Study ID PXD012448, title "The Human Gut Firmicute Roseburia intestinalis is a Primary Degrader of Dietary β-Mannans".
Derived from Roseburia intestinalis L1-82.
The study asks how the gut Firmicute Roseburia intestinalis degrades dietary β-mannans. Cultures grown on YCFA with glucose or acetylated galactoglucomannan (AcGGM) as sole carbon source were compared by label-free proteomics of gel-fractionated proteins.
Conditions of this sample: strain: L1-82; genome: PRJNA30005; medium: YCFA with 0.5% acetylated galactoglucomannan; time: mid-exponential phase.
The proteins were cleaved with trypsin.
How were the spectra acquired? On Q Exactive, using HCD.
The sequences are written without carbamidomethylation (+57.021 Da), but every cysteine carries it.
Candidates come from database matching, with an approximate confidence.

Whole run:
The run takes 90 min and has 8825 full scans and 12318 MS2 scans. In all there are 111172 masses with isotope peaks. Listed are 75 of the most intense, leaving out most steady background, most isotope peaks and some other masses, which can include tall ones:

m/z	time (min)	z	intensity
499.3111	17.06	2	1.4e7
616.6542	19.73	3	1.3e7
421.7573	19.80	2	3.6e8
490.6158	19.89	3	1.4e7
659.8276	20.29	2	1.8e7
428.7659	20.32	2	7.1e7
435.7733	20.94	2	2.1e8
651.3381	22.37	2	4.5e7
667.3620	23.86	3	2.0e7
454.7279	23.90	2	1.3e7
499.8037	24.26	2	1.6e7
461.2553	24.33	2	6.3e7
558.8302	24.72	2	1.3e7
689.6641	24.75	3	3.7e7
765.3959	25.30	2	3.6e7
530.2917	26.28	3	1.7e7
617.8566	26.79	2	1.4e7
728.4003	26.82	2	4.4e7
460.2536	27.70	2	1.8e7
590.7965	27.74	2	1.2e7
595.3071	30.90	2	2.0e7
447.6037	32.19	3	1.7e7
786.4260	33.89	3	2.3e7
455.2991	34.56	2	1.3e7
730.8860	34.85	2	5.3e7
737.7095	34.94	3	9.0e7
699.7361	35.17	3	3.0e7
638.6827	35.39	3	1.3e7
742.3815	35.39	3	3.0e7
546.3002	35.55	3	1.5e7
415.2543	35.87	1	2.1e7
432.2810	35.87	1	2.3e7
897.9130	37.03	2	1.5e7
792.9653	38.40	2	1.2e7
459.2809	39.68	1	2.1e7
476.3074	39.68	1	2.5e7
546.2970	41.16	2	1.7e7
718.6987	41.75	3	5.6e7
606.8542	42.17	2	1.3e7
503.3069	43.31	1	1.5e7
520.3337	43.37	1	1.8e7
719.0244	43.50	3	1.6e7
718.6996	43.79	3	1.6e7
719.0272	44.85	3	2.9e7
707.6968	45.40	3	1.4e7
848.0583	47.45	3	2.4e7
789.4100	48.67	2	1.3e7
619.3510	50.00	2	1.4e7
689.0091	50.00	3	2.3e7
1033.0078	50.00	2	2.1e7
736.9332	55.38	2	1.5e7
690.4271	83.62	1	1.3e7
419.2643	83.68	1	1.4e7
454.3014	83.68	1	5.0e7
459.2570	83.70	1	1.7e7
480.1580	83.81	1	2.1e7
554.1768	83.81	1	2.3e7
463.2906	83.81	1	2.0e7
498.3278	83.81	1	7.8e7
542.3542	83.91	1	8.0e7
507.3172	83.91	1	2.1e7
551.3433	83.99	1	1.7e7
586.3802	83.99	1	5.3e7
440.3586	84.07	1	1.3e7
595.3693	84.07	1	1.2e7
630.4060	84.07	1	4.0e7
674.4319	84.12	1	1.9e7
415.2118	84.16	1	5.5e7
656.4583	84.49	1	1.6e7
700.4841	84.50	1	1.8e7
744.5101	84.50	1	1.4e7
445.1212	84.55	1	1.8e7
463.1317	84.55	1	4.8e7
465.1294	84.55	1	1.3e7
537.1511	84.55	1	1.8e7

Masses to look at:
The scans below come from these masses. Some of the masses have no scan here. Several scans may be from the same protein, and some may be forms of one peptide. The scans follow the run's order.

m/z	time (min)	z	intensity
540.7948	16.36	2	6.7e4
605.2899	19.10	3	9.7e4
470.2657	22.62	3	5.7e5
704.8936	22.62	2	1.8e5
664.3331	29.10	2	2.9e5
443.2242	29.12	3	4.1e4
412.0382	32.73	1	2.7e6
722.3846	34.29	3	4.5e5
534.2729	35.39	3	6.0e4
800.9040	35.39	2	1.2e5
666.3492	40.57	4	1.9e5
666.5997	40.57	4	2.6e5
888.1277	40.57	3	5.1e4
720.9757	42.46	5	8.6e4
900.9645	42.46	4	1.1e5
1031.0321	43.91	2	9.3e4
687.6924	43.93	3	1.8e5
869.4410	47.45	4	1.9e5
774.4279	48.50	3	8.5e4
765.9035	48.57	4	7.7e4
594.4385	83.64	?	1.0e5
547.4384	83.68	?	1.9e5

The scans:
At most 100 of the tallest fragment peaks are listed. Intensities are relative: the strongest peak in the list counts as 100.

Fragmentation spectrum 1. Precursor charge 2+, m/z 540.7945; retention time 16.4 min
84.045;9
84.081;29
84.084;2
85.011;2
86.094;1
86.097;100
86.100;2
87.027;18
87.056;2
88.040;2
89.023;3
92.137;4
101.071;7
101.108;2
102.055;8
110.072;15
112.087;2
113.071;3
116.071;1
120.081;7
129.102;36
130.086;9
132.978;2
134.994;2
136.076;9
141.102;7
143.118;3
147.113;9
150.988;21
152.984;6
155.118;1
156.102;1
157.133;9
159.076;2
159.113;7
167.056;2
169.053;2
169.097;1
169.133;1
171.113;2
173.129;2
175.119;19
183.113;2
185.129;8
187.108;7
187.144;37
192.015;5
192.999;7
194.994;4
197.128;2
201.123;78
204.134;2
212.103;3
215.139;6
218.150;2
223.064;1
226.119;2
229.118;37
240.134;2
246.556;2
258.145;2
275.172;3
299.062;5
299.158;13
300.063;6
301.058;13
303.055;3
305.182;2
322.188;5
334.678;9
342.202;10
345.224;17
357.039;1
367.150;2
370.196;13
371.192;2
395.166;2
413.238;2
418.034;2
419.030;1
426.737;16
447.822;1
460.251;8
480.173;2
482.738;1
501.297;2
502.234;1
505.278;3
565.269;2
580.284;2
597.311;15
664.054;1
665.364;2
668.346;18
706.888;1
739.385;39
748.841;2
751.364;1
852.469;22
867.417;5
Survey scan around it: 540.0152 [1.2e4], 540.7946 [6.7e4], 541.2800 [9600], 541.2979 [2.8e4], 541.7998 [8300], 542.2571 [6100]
Assigned peaks:
86.097,immonium L/I
201.123,a2
739.385,y7
229.118,b2
852.469,y8
175.119,y1
668.346,y6
345.224,y3
426.737,y8²⁺
597.311,y5
110.072,immonium H
370.196,y7²⁺
299.158,y5²⁺
342.202,b3
334.678,y6²⁺
157.133,internal IA-CO
460.251,y4
185.129,internal IA
143.118,internal AV-CO
112.087,immonium R-NH3
88.040,a1
171.113,internal AV
413.238,b4
580.284,y5-NH3
395.166,internal AAHD
Match: DIIAAHDAVR [99%]
From: Putative 2-C-methyl-D-erythritol 4-phosphate cytidylyltransferase (tarI, C7G9G5)

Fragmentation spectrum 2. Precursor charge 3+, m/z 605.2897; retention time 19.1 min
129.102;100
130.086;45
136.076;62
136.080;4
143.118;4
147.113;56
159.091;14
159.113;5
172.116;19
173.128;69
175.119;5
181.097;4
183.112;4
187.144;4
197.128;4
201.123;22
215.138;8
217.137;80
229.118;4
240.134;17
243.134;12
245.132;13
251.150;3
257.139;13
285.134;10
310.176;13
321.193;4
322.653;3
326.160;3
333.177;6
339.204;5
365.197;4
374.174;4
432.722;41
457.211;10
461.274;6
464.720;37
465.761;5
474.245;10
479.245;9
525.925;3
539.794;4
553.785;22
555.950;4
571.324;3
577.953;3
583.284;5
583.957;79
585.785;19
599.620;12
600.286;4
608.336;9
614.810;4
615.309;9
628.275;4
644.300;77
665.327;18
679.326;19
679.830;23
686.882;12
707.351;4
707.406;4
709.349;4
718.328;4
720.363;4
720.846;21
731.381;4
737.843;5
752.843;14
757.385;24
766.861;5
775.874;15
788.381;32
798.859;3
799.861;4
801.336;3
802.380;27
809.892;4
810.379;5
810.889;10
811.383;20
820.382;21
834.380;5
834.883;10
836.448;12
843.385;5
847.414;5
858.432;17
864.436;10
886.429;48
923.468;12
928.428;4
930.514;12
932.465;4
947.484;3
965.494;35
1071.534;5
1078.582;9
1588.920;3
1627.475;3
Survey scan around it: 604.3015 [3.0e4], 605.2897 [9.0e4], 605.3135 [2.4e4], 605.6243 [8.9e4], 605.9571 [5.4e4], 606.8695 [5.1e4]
Assigned peaks:
129.102,y1-H2O
583.957,parent-CH4SO³⁺
644.300,b6
173.128,a2
136.076,immonium Y
147.113,y1
886.429,b8
130.086,y1-NH3
432.722,y6-CH4SO²⁺
464.720,y6²⁺
757.385,b7
679.830,b11²⁺ 13C
553.785,y8-CH4SO²⁺
201.123,b2
585.785,y8²⁺
679.326,b11²⁺
858.432,a8
159.091,immonium W
752.843,b12²⁺
310.176,y2
599.620,parent-NH3³⁺
864.436,y6-CH4SO
457.211,y3
834.883,b13²⁺ 13C
834.380,b13²⁺
614.810,b10²⁺
928.428,y6
183.112,b2-H2O
798.859,y12-NH3²⁺
322.653,b6²⁺
Match: SLDRGDLEWREM(+15.99)YK [99%]
From: Methylglyoxal synthase (mgsA_1, A0A173RG31)

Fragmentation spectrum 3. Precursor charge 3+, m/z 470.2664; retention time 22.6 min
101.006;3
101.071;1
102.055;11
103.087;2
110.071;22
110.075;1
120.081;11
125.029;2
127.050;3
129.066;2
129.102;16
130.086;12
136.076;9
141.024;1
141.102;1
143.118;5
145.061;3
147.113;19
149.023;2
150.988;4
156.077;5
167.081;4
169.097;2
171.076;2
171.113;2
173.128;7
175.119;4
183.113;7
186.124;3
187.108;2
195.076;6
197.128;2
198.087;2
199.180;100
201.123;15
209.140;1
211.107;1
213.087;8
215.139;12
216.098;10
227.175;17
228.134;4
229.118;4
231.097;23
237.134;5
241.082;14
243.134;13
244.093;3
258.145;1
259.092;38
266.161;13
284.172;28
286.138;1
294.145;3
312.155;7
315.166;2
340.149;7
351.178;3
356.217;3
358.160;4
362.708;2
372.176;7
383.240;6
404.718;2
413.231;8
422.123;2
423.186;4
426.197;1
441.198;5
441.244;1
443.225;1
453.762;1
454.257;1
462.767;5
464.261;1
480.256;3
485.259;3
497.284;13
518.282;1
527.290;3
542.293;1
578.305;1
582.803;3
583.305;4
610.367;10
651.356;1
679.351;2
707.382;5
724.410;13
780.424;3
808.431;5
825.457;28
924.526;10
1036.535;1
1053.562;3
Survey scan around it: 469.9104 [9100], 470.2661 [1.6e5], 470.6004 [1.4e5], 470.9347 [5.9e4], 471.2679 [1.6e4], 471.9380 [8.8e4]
Assigned peaks:
199.180,a2
259.092,internal EE
825.457,y7
284.172,y2
231.097,internal EE-CO
110.071,immonium H
147.113,y1
227.175,b2
129.102,y1-H2O
201.123,internal VT
241.082,internal EE-H2O
243.134,internal IE
497.284,y4
266.161,y2-H2O
724.410,y6
130.086,y1-NH3
215.139,internal IE-CO
102.055,immonium E
216.098,internal TN
924.526,y8
610.367,y5
413.231,y7²⁺
183.113,internal VT-H2O
340.149,internal EEV-H2O
173.128,internal VT-CO
372.176,internal IEE
383.240,y3
808.431,y7-NH3
462.767,y8²⁺
707.382,y6-NH3
237.134,internal VH
228.134,internal NL
583.305,y10-H2O²⁺ 13C
358.160,internal EEV
229.118,internal EV
1053.562,y9
582.803,y10-H2O²⁺
351.178,internal NVH
356.217,b3
480.256,y4-NH3
485.259,b4
527.290,y9²⁺
404.718,y7-NH3²⁺
315.166,internal VTN
362.708,y6²⁺
198.087,internal TN-H2O
443.225,internal TNLN
454.257,y8-NH3²⁺
211.107,internal EV-H2O
441.244,internal NLNV
518.282,y9-H2O²⁺
464.261,parent-H2O³⁺
209.140,internal VH-CO
453.762,y8-H2O²⁺
1036.535,y9-NH3
Match: LIEEVTNLNVHK [99%]
From: Methylglyoxal synthase (mgsA_1, A0A173RG31)

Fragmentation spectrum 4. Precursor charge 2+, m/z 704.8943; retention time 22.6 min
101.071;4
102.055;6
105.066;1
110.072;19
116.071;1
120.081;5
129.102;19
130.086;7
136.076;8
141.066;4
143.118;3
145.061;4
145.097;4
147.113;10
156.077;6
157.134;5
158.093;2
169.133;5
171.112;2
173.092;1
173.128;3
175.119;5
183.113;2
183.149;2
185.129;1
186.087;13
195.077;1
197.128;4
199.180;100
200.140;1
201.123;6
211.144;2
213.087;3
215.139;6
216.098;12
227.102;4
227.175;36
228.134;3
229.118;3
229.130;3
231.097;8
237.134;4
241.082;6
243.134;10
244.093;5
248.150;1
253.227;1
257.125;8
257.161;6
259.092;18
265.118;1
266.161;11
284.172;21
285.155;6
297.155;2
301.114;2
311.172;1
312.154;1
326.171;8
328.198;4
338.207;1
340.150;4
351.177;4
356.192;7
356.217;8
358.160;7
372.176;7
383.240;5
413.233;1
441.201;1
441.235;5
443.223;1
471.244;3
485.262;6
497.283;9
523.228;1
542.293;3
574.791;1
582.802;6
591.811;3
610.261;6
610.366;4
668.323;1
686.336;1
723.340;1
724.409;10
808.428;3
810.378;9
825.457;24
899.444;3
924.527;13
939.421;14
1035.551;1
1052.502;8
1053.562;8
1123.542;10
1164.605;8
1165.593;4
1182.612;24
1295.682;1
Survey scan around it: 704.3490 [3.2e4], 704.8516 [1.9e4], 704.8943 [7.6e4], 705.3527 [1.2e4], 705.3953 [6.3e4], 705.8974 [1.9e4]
Same neutral mass as scan 3, in a different charge state and at about the same time. Recurring here: scan 3's y3, y4, y5, y6, y7, y7²⁺, y8 and y9.
Assigned peaks:
199.180,a2
227.175,b2
1182.612,y10
825.457,y7
284.172,y2
129.102,y1-H2O
110.072,immonium H
259.092,internal EE
924.527,y8
216.098,internal TN
266.161,y2-H2O
147.113,y1
243.134,internal IE
724.409,y6
497.283,y4
1164.605,y10-H2O
1053.562,y9
356.217,b3
231.097,internal EE-CO
130.086,y1-NH3
372.176,internal IEE
358.160,internal EEV
102.055,immonium E
485.262,b4
582.802,y10-H2O²⁺
201.123,internal VT
215.139,internal IE-CO
241.082,internal EE-H2O
383.240,y3
237.134,internal VH
351.177,internal NVH
1165.593,y10-NH3
340.150,internal EEV-H2O
610.366,y5
228.134,internal NL
173.128,internal VT-CO
471.244,internal IEEV
591.811,y10²⁺
808.428,y7-NH3
229.118,internal EV
183.113,internal VT-H2O
443.223,internal TNLN
200.140,internal NL-CO
338.207,b3-H2O
1035.551,y9-H2O
413.233,y7²⁺
Match: LIEEVTNLNVHK [99%]
From: Methylglyoxal synthase (mgsA_1, A0A173RG31)

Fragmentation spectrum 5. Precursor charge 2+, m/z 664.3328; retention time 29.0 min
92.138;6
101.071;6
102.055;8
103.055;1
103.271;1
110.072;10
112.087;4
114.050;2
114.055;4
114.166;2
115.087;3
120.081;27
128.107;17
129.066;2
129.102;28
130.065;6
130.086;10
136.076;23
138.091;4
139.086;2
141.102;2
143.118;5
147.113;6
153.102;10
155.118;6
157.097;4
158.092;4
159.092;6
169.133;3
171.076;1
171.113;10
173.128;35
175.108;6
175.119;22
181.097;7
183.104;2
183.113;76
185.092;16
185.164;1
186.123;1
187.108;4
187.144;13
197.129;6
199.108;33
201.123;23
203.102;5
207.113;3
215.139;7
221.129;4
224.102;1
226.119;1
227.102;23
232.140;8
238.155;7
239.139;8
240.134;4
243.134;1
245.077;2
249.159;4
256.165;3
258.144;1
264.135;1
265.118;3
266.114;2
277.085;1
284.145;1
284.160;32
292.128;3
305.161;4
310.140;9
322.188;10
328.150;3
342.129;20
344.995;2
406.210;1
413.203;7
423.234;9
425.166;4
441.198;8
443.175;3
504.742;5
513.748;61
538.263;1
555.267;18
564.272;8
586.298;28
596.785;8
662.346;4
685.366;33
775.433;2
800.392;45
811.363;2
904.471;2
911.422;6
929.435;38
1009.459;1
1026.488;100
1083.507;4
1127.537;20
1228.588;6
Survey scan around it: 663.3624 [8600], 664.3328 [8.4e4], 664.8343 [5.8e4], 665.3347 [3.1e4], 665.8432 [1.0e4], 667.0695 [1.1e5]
Assigned peaks:
1026.488,y8
183.113,b2-H2O
513.748,y8²⁺
800.392,y6
929.435,y7
173.128,a2
685.366,y5
199.108,internal TP
284.160,b3-H2O
586.298,y4
120.081,immonium F
201.123,b2
227.102,internal PE
136.076,immonium Y
175.119,y1
1127.537,y9
342.129,internal PED
555.267,y9-H2O²⁺
185.092,internal TT-H2O
171.113,internal TP-CO
322.188,y2
423.234,y3
310.140,internal TPE-H2O
102.055,immonium E
564.272,y9²⁺
441.198,internal PEDV
181.097,internal TP-H2O
175.108,internal TT-CO
911.422,y7-H2O
1228.588,y10
504.742,y8-H2O²⁺
203.102,internal TT
158.092,y1-NH3
305.161,y2-NH3
112.087,immonium R-NH3
443.175,internal TPED
265.118,internal YT
328.150,internal TPE
245.077,internal ED
406.210,y3-NH3
1009.459,y8-NH3
Match: VTTPEDVYTFR [99%]
From: Putative 2-C-methyl-D-erythritol 4-phosphate cytidylyltransferase (tarI, C7G9G5)

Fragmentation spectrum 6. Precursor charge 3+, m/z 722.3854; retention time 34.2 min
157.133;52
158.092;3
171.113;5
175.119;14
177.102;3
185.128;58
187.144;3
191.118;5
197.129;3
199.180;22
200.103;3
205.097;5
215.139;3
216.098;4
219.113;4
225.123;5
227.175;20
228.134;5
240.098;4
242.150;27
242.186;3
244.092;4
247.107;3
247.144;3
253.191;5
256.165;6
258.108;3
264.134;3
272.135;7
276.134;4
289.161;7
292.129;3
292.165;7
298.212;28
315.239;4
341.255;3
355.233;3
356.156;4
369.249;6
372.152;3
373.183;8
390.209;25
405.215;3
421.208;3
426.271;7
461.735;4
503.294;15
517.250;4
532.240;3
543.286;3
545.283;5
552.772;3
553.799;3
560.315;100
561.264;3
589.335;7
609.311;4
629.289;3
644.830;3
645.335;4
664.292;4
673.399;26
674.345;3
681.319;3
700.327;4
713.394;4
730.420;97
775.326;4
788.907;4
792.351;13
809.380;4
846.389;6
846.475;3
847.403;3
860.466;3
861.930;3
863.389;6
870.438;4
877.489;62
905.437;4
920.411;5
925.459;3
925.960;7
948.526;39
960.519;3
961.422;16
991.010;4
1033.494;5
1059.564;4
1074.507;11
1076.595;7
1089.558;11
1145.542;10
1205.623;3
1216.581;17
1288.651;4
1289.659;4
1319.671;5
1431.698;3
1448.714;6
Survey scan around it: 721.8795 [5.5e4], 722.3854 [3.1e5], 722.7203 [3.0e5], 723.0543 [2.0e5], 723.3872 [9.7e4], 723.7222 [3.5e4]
Assigned peaks:
560.315,y5
730.420,y7
877.489,y8
185.128,b2
157.133,a2
948.526,y9
298.212,b3
242.150,internal LQ
673.399,y6
390.209,y3
199.180,internal LL-CO
227.175,internal LL
503.294,y4
175.119,y1
1089.558,b9
373.183,y3-NH3
292.165,internal YK
426.271,b4
589.335,b5
272.135,y2-NH3
289.161,y2
925.960,y16-NH3²⁺
1448.714,y13
191.118,internal AF-CO
1319.671,y12
205.097,internal FG
228.134,internal GLG
545.283,b9²⁺
171.113,internal GL
713.394,y7-NH3
609.311,b10²⁺
219.113,internal AF
240.098,internal EQ-H2O
788.907,y14²⁺
276.134,internal AFG
216.098,internal TN
1289.659,b11 13C
645.335,b11²⁺ 13C
244.092,internal EN
1288.651,b11
991.010,y17²⁺
870.438,y15²⁺
1059.564,y10-NH3
355.233,internal LLQ
960.519,b8
158.092,y1-NH3
258.108,internal EQ
197.129,internal IT-H2O
177.102,internal FG-CO
925.459,y16-H2O²⁺
861.930,y15-NH3²⁺
644.830,b11²⁺
543.286,y5-NH3
421.208,internal YKE
372.152,internal NEQ
846.475,b7
1431.698,y13-NH3
405.215,internal LQY
292.129,internal QY
1205.623,y11
187.144,internal IT-CO
215.139,internal IT
264.134,internal QY-CO
860.466,y8-NH3
200.103,internal QA
Match: ALLQYKENEQAFGLGITNR [99%]
From: Putative 2-C-methyl-D-erythritol 4-phosphate cytidylyltransferase (tarI, C7G9G5)

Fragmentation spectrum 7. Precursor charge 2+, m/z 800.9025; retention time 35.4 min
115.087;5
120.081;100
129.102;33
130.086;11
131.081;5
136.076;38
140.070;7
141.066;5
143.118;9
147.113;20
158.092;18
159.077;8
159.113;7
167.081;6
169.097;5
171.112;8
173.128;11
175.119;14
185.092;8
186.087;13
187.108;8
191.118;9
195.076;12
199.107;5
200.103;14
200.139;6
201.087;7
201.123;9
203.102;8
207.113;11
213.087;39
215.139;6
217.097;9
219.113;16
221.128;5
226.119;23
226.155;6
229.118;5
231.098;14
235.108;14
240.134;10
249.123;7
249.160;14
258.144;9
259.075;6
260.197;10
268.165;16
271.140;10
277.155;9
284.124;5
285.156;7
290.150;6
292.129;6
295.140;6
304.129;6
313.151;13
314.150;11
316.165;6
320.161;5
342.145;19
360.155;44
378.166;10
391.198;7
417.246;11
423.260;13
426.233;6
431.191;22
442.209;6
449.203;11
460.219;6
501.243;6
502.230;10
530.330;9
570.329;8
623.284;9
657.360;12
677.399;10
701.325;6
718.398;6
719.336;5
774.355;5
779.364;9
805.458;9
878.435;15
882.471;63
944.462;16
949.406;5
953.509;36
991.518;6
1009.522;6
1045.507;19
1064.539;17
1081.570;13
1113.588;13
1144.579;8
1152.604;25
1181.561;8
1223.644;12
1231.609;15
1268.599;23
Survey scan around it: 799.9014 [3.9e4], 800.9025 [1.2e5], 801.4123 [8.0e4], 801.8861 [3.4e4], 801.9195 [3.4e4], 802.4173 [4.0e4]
Assigned peaks:
120.081,immonium F
882.471,y7
360.155,b3-H2O
213.087,b2-H2O
136.076,immonium Y
953.509,y8
129.102,y1-H2O
1152.604,y10
226.119,internal PQ
431.191,b4-H2O
147.113,y1
1064.539,y9-NH3
219.113,internal FA
231.098,b2
200.103,internal AQ
235.108,internal SF
249.160,internal YL-CO
1081.570,y9
313.151,internal PQS
423.260,y3
657.360,y5
1223.644,y11
207.113,internal SF-CO
449.203,b4
130.086,y1-NH3
260.197,y2
378.166,b3
271.140,internal AAQ
502.230,b5-H2O
277.155,internal YL
191.118,internal FA-CO
217.097,internal SF-H2O
623.284,internal PQSFY
203.102,a2
570.329,y4
249.123,internal TF
391.198,internal TFAA
701.325,b7-H2O
290.150,internal FAA
460.219,internal PQSF
295.140,internal PQS-H2O
169.097,internal AP
320.161,internal TFA
221.128,internal TF-CO
719.336,b7
Match: ETFAAQAPQSFYLK [99%]
From: Putative 2-C-methyl-D-erythritol 4-phosphate cytidylyltransferase (tarI, C7G9G5)

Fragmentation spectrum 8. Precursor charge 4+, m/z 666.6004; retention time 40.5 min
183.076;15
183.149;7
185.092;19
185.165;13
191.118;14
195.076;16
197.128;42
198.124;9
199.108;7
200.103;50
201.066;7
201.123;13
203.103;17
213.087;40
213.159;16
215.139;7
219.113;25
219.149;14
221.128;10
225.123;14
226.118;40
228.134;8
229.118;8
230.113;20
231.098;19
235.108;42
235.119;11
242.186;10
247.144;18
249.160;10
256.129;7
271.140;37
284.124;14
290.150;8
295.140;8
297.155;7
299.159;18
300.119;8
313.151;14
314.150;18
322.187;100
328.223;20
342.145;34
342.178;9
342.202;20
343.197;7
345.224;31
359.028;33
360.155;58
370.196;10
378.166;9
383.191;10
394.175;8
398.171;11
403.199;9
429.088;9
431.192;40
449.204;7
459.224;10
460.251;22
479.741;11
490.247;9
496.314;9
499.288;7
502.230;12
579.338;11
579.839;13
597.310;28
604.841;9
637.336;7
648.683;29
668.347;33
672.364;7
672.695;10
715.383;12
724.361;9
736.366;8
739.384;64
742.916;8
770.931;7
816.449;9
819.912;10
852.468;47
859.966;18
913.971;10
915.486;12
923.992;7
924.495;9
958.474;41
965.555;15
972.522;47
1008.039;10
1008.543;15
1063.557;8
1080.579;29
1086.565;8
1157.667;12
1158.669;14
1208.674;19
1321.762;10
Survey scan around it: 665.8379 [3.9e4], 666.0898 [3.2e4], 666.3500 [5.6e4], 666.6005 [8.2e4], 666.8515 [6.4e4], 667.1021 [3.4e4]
Assigned peaks:
739.384,y7
360.155,b3-H2O
852.468,y8
972.522,y17²⁺
431.192,b4-H2O
213.087,b2-H2O
271.140,internal AAQ
668.347,y6
345.224,y3
648.683,y17³⁺
1080.579,y10
597.310,y5
460.251,y4
342.202,internal DII
231.098,b2
1208.674,y11
859.966,y15²⁺
299.159,y5²⁺
203.103,a2
965.555,y9
1008.543,y18²⁺ 13C
313.151,internal PQS
502.230,b5-H2O
915.486,y16-NH3²⁺
398.171,internal SFY
1008.039,y18²⁺
1321.762,y12
370.196,y7²⁺
672.695,y18³⁺ 13C
342.178,internal AAQA
604.841,y11²⁺
924.495,y16²⁺ 13C
378.166,b3
816.449,y14²⁺
736.366,internal PQSFYL
295.140,internal PQS-H2O
1063.557,y10-NH3
742.916,y13²⁺
290.150,internal FAA
297.155,internal QAP
923.992,y16²⁺
672.364,y18³⁺
449.204,b4
Match: ETFAAQAPQSFYLKDIIAAHDAVR selected as M+1 [98%]
From: Putative 2-C-methyl-D-erythritol 4-phosphate cytidylyltransferase (tarI, C7G9G5)

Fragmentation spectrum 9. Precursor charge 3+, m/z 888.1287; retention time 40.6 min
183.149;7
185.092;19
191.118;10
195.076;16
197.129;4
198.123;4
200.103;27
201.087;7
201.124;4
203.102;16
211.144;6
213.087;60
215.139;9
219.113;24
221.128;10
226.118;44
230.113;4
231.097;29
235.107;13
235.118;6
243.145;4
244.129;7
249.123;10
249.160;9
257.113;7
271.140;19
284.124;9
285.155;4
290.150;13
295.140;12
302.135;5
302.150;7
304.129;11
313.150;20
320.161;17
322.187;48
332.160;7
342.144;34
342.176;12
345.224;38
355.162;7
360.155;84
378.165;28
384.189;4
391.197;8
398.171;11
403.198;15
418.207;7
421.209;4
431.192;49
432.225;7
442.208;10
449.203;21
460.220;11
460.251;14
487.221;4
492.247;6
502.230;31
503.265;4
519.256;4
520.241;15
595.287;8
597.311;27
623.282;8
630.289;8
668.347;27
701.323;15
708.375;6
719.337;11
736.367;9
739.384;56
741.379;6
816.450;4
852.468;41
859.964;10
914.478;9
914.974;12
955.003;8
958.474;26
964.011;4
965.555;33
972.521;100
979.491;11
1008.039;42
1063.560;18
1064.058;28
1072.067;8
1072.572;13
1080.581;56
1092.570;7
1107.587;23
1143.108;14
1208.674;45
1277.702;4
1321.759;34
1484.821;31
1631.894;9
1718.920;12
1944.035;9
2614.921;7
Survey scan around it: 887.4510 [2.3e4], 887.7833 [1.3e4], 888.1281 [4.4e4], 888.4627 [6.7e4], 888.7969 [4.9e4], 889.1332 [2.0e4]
Relative to scan 7, the neutral mass is about 1061.57 Da heavier. Shared peaks include that scan's b2, b3, b4 and b7. Shifted by that mass: scan 7's y1 to 1208.674 (y11 here), y2 to 1321.759 (y12 here), y3 to 1484.821 (y13 here), y4 to 1631.894 (y14 here), y5 to 1718.920 (y15 here).
Assigned peaks:
972.521,y17²⁺
360.155,b3-H2O
213.087,b2-H2O
739.384,y7
1080.581,y10
431.192,b4-H2O
1208.674,y11
226.118,internal PQ
1008.039,y18²⁺
852.468,y8
345.224,y3
1321.759,y12
965.555,y9
502.230,b5-H2O
1484.821,y13
231.097,b2
378.165,b3
668.347,y6
200.103,internal AQ
597.311,y5
219.113,internal FA
1107.587,y20²⁺
449.203,b4
313.150,internal PQS
271.140,internal AAQ
1063.560,y10-NH3
320.161,internal TFA
203.102,a2
520.241,b5
701.323,b7-H2O
460.251,y4
1143.108,y21²⁺
290.150,y5-H2O²⁺
1072.572,y19²⁺ 13C
235.107,internal SF
1718.920,y15
342.176,internal AAQA
295.140,internal PQS-H2O
398.171,internal SFY
719.337,b7
460.220,internal PQSF
249.123,internal TF
859.964,y15²⁺
221.128,internal TF-CO
191.118,internal FA-CO
736.367,internal PQSFYL
1631.894,y14
1944.035,y17
623.282,internal PQSFY
630.289,b6-H2O
1072.067,y19²⁺
391.197,internal TFAA
302.150,internal TFA-H2O
418.207,internal FAAQ
244.129,internal KD
492.247,a5
816.450,y14²⁺
384.189,internal APQS
964.011,y17-NH3²⁺
198.123,internal PQ-CO
421.209,a4
Match: ETFAAQAPQSFYLKDIIAAHDAVR [99%]
From: Putative 2-C-methyl-D-erythritol 4-phosphate cytidylyltransferase (tarI, C7G9G5)

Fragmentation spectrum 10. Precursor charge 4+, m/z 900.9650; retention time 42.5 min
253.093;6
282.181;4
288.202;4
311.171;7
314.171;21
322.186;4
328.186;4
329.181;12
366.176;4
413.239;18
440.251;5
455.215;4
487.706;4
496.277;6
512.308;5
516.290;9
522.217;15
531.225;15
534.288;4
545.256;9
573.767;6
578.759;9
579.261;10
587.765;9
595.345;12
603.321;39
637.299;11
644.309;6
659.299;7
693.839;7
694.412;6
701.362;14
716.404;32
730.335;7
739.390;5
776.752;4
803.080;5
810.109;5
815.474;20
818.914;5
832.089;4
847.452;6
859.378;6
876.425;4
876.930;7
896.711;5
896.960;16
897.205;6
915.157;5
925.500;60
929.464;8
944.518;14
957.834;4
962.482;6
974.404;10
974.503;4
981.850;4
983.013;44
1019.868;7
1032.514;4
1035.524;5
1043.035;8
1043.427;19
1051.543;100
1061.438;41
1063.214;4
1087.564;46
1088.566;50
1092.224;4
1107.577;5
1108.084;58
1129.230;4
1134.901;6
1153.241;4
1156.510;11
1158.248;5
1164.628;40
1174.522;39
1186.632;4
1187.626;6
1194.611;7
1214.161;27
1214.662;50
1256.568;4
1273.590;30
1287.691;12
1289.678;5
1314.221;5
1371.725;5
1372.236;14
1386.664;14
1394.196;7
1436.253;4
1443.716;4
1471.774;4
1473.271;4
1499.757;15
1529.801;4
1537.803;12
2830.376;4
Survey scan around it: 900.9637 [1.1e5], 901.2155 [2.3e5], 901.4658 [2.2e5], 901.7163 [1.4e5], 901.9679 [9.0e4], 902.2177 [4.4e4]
Assigned peaks:
1051.543,y18²⁺
925.500,y16²⁺
1108.084,y19²⁺
1214.662,y21²⁺ 13C
983.013,y17²⁺
1061.438,b10
1164.628,y20²⁺
1174.522,b11
603.321,y5
716.404,y6
1273.590,b12
1214.161,y21²⁺
815.474,y7
1043.427,b10-H2O
896.960,parent-NH3⁴⁺ 13C
522.217,b10-H2O²⁺
1499.757,b14
531.225,b10²⁺
1372.236,y24²⁺ 13C
701.362,y18³⁺
944.518,y8
1386.664,b13
329.181,b3
1537.803,y13
637.299,b12²⁺
1156.510,b11-H2O
579.261,b11-H2O²⁺ 13C
974.404,b9
587.765,b11²⁺
516.290,y4
545.256,b5
578.759,b11-H2O²⁺
1043.035,y18-NH3²⁺
929.464,b25³⁺
876.930,b16²⁺ 13C
730.335,b7
311.171,b3-H2O
659.299,b6
1194.611,y10
693.839,b13²⁺
897.205,parent-NH3⁴⁺ 13C2
847.452,y14²⁺
962.482,b26³⁺
859.378,b8
253.093,internal HD
818.914,b15²⁺
1371.725,y24²⁺
896.711,parent-NH3⁴⁺
803.080,b22³⁺
1107.577,y9
1158.248,y31³⁺
1314.221,y23²⁺
1436.253,y25²⁺
876.425,b16²⁺
487.706,b9²⁺
957.834,y25³⁺
1032.514,b19²⁺
288.202,y2
1471.774,y26²⁺
832.089,b23³⁺
776.752,y20³⁺
974.503,y17-NH3²⁺
366.176,internal LHD
1256.568,b12-NH3
Match: KAESENAEDSIVLLHDGVRPFVSYEVISNNIR [99%]
From: Putative 2-C-methyl-D-erythritol 4-phosphate cytidylyltransferase (tarI, C7G9G5)

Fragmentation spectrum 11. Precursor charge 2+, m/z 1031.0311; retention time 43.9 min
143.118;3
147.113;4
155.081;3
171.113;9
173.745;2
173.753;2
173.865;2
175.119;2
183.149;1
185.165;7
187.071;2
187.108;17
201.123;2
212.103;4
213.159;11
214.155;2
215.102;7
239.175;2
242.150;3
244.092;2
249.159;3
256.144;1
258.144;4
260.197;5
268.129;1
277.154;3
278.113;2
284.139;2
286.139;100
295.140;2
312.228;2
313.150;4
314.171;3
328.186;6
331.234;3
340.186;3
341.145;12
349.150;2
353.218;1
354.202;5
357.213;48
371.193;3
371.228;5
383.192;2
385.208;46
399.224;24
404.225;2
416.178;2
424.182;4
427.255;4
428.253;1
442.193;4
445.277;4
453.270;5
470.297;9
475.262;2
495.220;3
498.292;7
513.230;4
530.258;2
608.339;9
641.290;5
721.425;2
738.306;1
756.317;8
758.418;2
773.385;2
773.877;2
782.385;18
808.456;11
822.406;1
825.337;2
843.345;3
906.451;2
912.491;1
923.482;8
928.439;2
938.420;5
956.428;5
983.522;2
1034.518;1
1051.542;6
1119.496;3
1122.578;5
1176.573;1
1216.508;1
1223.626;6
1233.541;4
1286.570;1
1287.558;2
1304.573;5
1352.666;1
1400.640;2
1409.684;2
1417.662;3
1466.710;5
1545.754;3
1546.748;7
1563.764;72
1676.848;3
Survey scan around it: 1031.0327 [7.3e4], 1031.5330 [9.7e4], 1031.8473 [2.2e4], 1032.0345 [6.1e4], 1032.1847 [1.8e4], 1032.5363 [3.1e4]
Assigned peaks:
286.139,b3
1563.764,y15
357.213,a4
385.208,b4
399.224,internal ADVI
782.385,y15²⁺
187.108,internal DV-CO
341.145,internal PGGE
808.456,y7
213.159,internal VI
608.339,y5
470.297,a5
171.113,b2
923.482,y8
215.102,internal DV
185.165,internal VI-CO
1546.748,y15-NH3
498.292,b5
1223.626,y11
1051.542,y9
328.186,internal DVI
1122.578,y10
1466.710,y14
260.197,y2
147.113,y1
445.277,y4
513.230,internal PGGETA
442.193,internal PGGET
258.144,a3
212.103,internal PGG
1545.754,y15-H2O
155.081,internal PG
249.159,internal IY-CO
143.118,a2
277.154,internal IY
331.234,y3
1676.848,y16
187.071,internal AD
1409.684,y13
278.113,internal YN
721.425,y6
349.150,internal YNA
773.385,y15-H2O²⁺
773.877,y15-NH3²⁺
201.123,internal SI
906.451,y8-NH3
244.092,internal QD
416.178,internal TAQD
1352.666,y12
428.253,y4-NH3
268.129,b3-H2O
1034.518,y9-NH3
Match: VADVIPGGETAQDSIYNALK [99%]
From: Putative 2-C-methyl-D-erythritol 4-phosphate cytidylyltransferase (tarI, C7G9G5)

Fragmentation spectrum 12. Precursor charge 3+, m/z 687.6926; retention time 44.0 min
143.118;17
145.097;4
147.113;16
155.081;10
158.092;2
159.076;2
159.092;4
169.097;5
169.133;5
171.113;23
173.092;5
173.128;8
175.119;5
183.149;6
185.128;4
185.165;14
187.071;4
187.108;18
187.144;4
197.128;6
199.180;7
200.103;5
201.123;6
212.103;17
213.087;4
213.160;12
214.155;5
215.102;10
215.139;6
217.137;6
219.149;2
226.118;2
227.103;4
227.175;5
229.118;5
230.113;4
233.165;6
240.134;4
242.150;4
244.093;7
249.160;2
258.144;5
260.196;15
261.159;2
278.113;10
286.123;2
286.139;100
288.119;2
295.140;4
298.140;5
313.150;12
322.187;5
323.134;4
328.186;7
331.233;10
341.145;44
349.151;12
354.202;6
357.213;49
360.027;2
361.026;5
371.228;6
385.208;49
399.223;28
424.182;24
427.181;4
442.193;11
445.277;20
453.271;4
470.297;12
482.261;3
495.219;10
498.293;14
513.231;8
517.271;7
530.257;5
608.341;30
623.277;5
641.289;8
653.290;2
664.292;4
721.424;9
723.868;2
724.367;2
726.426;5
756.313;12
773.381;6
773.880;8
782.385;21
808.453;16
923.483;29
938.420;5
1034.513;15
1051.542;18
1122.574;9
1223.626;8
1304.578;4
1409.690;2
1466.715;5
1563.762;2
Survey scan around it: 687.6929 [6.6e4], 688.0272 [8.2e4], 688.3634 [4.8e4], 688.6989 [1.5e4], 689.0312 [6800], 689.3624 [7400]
Same neutral mass as scan 11, at another charge and at about the same time. Shared peaks include that scan's y8, y9, y10, y11, y13, y14, y15 and y15²⁺.
Assigned peaks:
286.139,b3
385.208,b4
357.213,a4
341.145,internal PGGE
608.341,y5
923.483,y8
399.223,internal ADVI
171.113,b2
782.385,y15²⁺
445.277,y4
187.108,internal DV-CO
1051.542,y9
143.118,a2
212.103,internal PGG
147.113,y1
808.453,y7
260.196,y2
1034.513,y9-NH3
185.165,internal VI-CO
498.293,b5
213.160,internal VI
470.297,a5
349.151,internal YNA
442.193,internal PGGET
278.113,internal YN
331.233,y3
215.102,internal DV
155.081,internal PG
721.424,y6
1122.574,y10
513.231,internal PGGETA
173.128,internal SI-CO
773.880,y15-NH3²⁺
1223.626,y11
328.186,internal DVI
244.093,internal QD
517.271,y9-H2O²⁺
773.381,y15-H2O²⁺
201.123,internal SI
258.144,a3
200.103,internal AQ
1466.715,y14
173.092,internal TA
187.071,internal AD
145.097,internal TA-CO
185.128,internal AL
159.076,internal AD-CO
288.119,internal GET
1409.690,y13
1563.762,y15
Match: VADVIPGGETAQDSIYNALK [99%]
From: Putative 2-C-methyl-D-erythritol 4-phosphate cytidylyltransferase (tarI, C7G9G5)

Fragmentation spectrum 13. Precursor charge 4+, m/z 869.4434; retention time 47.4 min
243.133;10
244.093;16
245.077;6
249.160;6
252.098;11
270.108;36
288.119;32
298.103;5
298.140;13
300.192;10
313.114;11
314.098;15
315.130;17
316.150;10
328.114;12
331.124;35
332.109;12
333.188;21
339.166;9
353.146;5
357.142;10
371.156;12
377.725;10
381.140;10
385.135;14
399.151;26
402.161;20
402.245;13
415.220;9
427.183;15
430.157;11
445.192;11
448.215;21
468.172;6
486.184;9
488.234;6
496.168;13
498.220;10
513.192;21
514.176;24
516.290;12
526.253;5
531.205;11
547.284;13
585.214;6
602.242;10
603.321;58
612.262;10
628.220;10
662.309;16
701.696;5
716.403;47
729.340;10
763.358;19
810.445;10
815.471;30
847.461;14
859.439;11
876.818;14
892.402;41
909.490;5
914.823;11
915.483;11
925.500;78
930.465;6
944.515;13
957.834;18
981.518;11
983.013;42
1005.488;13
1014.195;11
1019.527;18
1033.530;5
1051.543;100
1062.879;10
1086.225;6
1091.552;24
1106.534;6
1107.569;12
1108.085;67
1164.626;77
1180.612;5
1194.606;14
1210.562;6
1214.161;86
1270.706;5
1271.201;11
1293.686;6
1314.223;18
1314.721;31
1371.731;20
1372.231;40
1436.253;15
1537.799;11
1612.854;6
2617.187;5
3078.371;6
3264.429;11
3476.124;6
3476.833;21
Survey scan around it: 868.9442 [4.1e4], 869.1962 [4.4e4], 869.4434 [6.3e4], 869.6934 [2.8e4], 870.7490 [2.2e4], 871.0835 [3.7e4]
Assigned peaks:
1051.543,y18²⁺
1214.161,y21²⁺
925.500,y16²⁺
1164.626,y20²⁺
1108.085,y19²⁺
603.321,y5
716.403,y6
983.013,y17²⁺
1372.231,y24²⁺ 13C
270.108,b3-H2O
331.124,internal SEN
288.119,b3
1314.721,y23²⁺ 13C
815.471,y7
399.151,b4-H2O
1091.552,y29³⁺
514.176,b5-NH3
513.192,b5-H2O
402.161,internal SENA
1371.731,y24²⁺
957.834,y25³⁺
1314.223,y23²⁺
1019.527,y27³⁺
315.130,internal ENA
244.093,internal EN
1436.253,y25²⁺
314.098,internal EDS-H2O
847.461,y14²⁺
1194.606,y10
402.245,y3
944.515,y8
298.140,internal DSI-H2O
332.109,internal EDS
516.290,y4
1107.569,y9
1537.799,y13
914.823,y24³⁺
981.518,y26³⁺
1271.201,y22²⁺ 13C
430.157,internal NAED
445.192,internal EDSI
531.205,b5
313.114,internal SEN-H2O
316.150,internal DSI
300.192,internal SIV
602.242,b6
415.220,internal DSIV
585.214,b6-NH3
245.077,internal ED
1293.686,y11
1270.706,y22²⁺
Match: AESENAEDSIVLLHDGVRPFVSYEVISNNIR selected as M+2 [99%]
From: Putative 2-C-methyl-D-erythritol 4-phosphate cytidylyltransferase (tarI, C7G9G5)

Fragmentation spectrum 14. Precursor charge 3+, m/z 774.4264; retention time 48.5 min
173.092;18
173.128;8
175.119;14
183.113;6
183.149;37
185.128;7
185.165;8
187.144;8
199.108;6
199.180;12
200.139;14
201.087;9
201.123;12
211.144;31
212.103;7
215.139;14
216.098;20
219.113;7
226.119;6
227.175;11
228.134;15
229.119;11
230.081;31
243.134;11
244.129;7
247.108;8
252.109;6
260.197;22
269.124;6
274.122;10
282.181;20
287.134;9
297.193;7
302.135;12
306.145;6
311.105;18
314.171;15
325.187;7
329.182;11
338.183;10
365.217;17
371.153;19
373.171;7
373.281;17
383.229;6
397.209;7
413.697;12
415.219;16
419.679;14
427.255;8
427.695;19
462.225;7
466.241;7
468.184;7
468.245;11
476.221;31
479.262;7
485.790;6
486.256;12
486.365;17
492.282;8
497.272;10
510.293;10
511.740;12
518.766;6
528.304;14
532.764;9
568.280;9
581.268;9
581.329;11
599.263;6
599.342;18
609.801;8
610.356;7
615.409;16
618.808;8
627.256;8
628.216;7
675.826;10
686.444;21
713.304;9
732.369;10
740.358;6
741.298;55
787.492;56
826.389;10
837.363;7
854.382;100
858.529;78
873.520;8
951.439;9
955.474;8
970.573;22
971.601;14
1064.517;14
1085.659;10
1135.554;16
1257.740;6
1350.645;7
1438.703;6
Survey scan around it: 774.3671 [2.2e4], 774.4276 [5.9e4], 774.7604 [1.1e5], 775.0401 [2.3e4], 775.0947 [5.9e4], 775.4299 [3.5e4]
Assigned peaks:
854.382,b7
858.529,y8
787.492,y7
741.298,b6
183.149,internal IP-CO
476.221,b8²⁺
211.144,internal IP
260.197,y2
686.444,y6
216.098,internal TN
282.181,internal PLA
427.695,b7²⁺
371.153,b6²⁺
173.092,internal AT
373.281,y3
486.365,y4
415.219,internal TAEL
615.409,y5
1135.554,b10
228.134,internal NI
314.171,internal AEL
1064.517,b9
200.139,internal NI-CO
215.139,internal EL-CO
302.135,internal TAE
199.180,internal LL-CO
227.175,internal LL
329.182,internal TNL
243.134,internal EL
1085.659,y10
497.272,internal PLATN
826.389,a7
675.826,b12²⁺
732.369,b13²⁺
274.122,b2
201.087,internal AE
532.764,b9²⁺
951.439,b8
568.280,b10²⁺
287.134,internal ATN
713.304,a6
627.256,b5
187.144,y3²⁺
618.808,b11²⁺
427.255,internal AELL
609.801,b11-H2O²⁺
468.184,internal DTHN
1350.645,b12
185.128,internal LA
610.356,internal PLATNL
373.171,internal ATAE
466.241,internal THNI
837.363,b7-NH3
244.129,internal ATA
325.187,internal NIP
226.119,internal ATA-H2O
252.109,internal HN
269.124,internal ATN-H2O
599.263,a5
1257.740,y12
383.229,internal PLAT
Match: ICDTHNIPLATNLATAELLIK [99%]
From: Methylglyoxal synthase (mgsA_1, A0A173RG31)

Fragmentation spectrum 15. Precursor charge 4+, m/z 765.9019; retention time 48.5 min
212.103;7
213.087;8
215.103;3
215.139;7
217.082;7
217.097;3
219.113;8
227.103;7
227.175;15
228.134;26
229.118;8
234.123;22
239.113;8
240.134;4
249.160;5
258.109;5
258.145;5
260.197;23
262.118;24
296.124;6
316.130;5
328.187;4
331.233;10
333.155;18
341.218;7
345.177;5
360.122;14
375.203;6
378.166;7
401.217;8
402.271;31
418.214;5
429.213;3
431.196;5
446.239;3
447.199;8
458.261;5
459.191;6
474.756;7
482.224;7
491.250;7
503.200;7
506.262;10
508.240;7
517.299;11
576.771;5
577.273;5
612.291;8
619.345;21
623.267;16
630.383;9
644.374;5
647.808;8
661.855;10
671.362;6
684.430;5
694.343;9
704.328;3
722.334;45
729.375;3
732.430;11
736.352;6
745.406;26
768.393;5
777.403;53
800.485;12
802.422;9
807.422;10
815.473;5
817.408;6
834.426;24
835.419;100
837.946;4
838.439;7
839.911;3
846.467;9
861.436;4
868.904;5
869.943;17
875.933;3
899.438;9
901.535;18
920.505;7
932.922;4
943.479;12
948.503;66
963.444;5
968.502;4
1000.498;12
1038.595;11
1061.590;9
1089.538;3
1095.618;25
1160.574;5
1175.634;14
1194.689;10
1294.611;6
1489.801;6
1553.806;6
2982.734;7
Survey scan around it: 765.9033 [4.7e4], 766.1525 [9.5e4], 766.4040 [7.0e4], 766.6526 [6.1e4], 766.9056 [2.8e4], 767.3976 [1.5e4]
Assigned peaks:
835.419,b7
948.503,b8
777.403,y15²⁺
722.334,b6
402.271,y4
745.406,y15-CH4SO²⁺
228.134,internal IN
1095.618,y11
834.426,y16²⁺
262.118,internal NF
260.197,y2
234.123,internal NF-CO
901.535,y9
333.155,internal NFA
869.943,y17²⁺
623.267,b5
227.175,internal II
360.122,internal PDM(+15.99)
1175.634,b10
800.485,y8
1000.498,y19²⁺
943.479,y18²⁺
517.299,y5
1038.595,y10
1194.689,y12
506.262,internal KYDV
331.233,y3
807.422,a7
661.855,b11²⁺
1061.590,b9
630.383,y6
802.422,y16-CH4SO²⁺
694.343,a6
239.113,internal HT
229.118,internal LD
219.113,internal FA
213.087,internal PD
447.199,internal NFAN
217.082,b2
474.756,b8²⁺
508.240,b4
341.218,internal IIN
212.103,internal NP
920.505,a8
378.166,internal YDV
491.250,internal YDVI
1489.801,y15-CH4SO
1553.806,y15
459.191,internal PDM(+15.99)V
671.362,y13²⁺
375.203,internal INF
817.408,b7-H2O
345.177,b3
418.214,b7²⁺
258.109,internal DAA
258.145,internal EK
768.393,y15-H2O²⁺
240.134,internal EK-H2O
328.187,internal DVI
861.436,y17-NH3²⁺
968.502,y19-CH4SO²⁺
837.946,y17-CH4SO²⁺
704.328,b6-H2O
215.103,internal DV
446.239,internal INFA
Match: SEKYDVIIINFANPDM(+15.99)VGHTGILDAAIK [99%]
From: 2,3-bisphosphoglycerate-independent phosphoglycerate mutase (gpmI, C7GDM9)

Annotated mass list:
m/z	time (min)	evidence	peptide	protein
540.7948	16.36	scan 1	DIIAAHDAVR	tarI
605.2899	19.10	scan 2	SLDRGDLEWREM(+15.99)YK	Methylglyoxal synthase (A0A173RG31)
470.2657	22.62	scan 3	LIEEVTNLNVHK	Methylglyoxal synthase (A0A173RG31)
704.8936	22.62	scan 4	LIEEVTNLNVHK	Methylglyoxal synthase (A0A173RG31)
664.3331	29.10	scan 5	VTTPEDVYTFR	tarI
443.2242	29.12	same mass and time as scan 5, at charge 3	VTTPEDVYTFR	tarI
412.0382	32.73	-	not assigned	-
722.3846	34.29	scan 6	ALLQYKENEQAFGLGITNR	tarI
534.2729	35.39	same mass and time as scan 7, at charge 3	ETFAAQAPQSFYLK	tarI
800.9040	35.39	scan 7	ETFAAQAPQSFYLK	tarI
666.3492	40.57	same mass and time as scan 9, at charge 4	ETFAAQAPQSFYLKDIIAAHDAVR	tarI
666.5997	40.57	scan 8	ETFAAQAPQSFYLKDIIAAHDAVR selected as M+1	tarI
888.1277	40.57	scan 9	ETFAAQAPQSFYLKDIIAAHDAVR	tarI
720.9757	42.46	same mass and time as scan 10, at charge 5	KAESENAEDSIVLLHDGVRPFVSYEVISNNIR	tarI
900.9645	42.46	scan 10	KAESENAEDSIVLLHDGVRPFVSYEVISNNIR	tarI
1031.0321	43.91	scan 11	VADVIPGGETAQDSIYNALK	tarI
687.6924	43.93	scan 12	VADVIPGGETAQDSIYNALK	tarI
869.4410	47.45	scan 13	AESENAEDSIVLLHDGVRPFVSYEVISNNIR selected as M+2	tarI
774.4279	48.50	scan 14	ICDTHNIPLATNLATAELLIK	Methylglyoxal synthase (A0A173RG31)
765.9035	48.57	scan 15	SEKYDVIIINFANPDM(+15.99)VGHTGILDAAIK	gpmI
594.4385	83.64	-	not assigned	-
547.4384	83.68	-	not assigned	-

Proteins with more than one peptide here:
- Scans 1, 5, 6, 7, 8, 9, 10, 11, 12 and 13: 8 peptides of Putative 2-C-methyl-D-erythritol 4-phosphate cytidylyltransferase (tarI, C7G9G5). These scans cover residues 72-123, 158-181 and 216-245 of its 253 residues.
- Scans 2, 3, 4 and 14: 3 peptides of Methylglyoxal synthase (mgsA_1, A0A173RG31). These scans cover residues 40-51 and 97-131 of its 131 residues.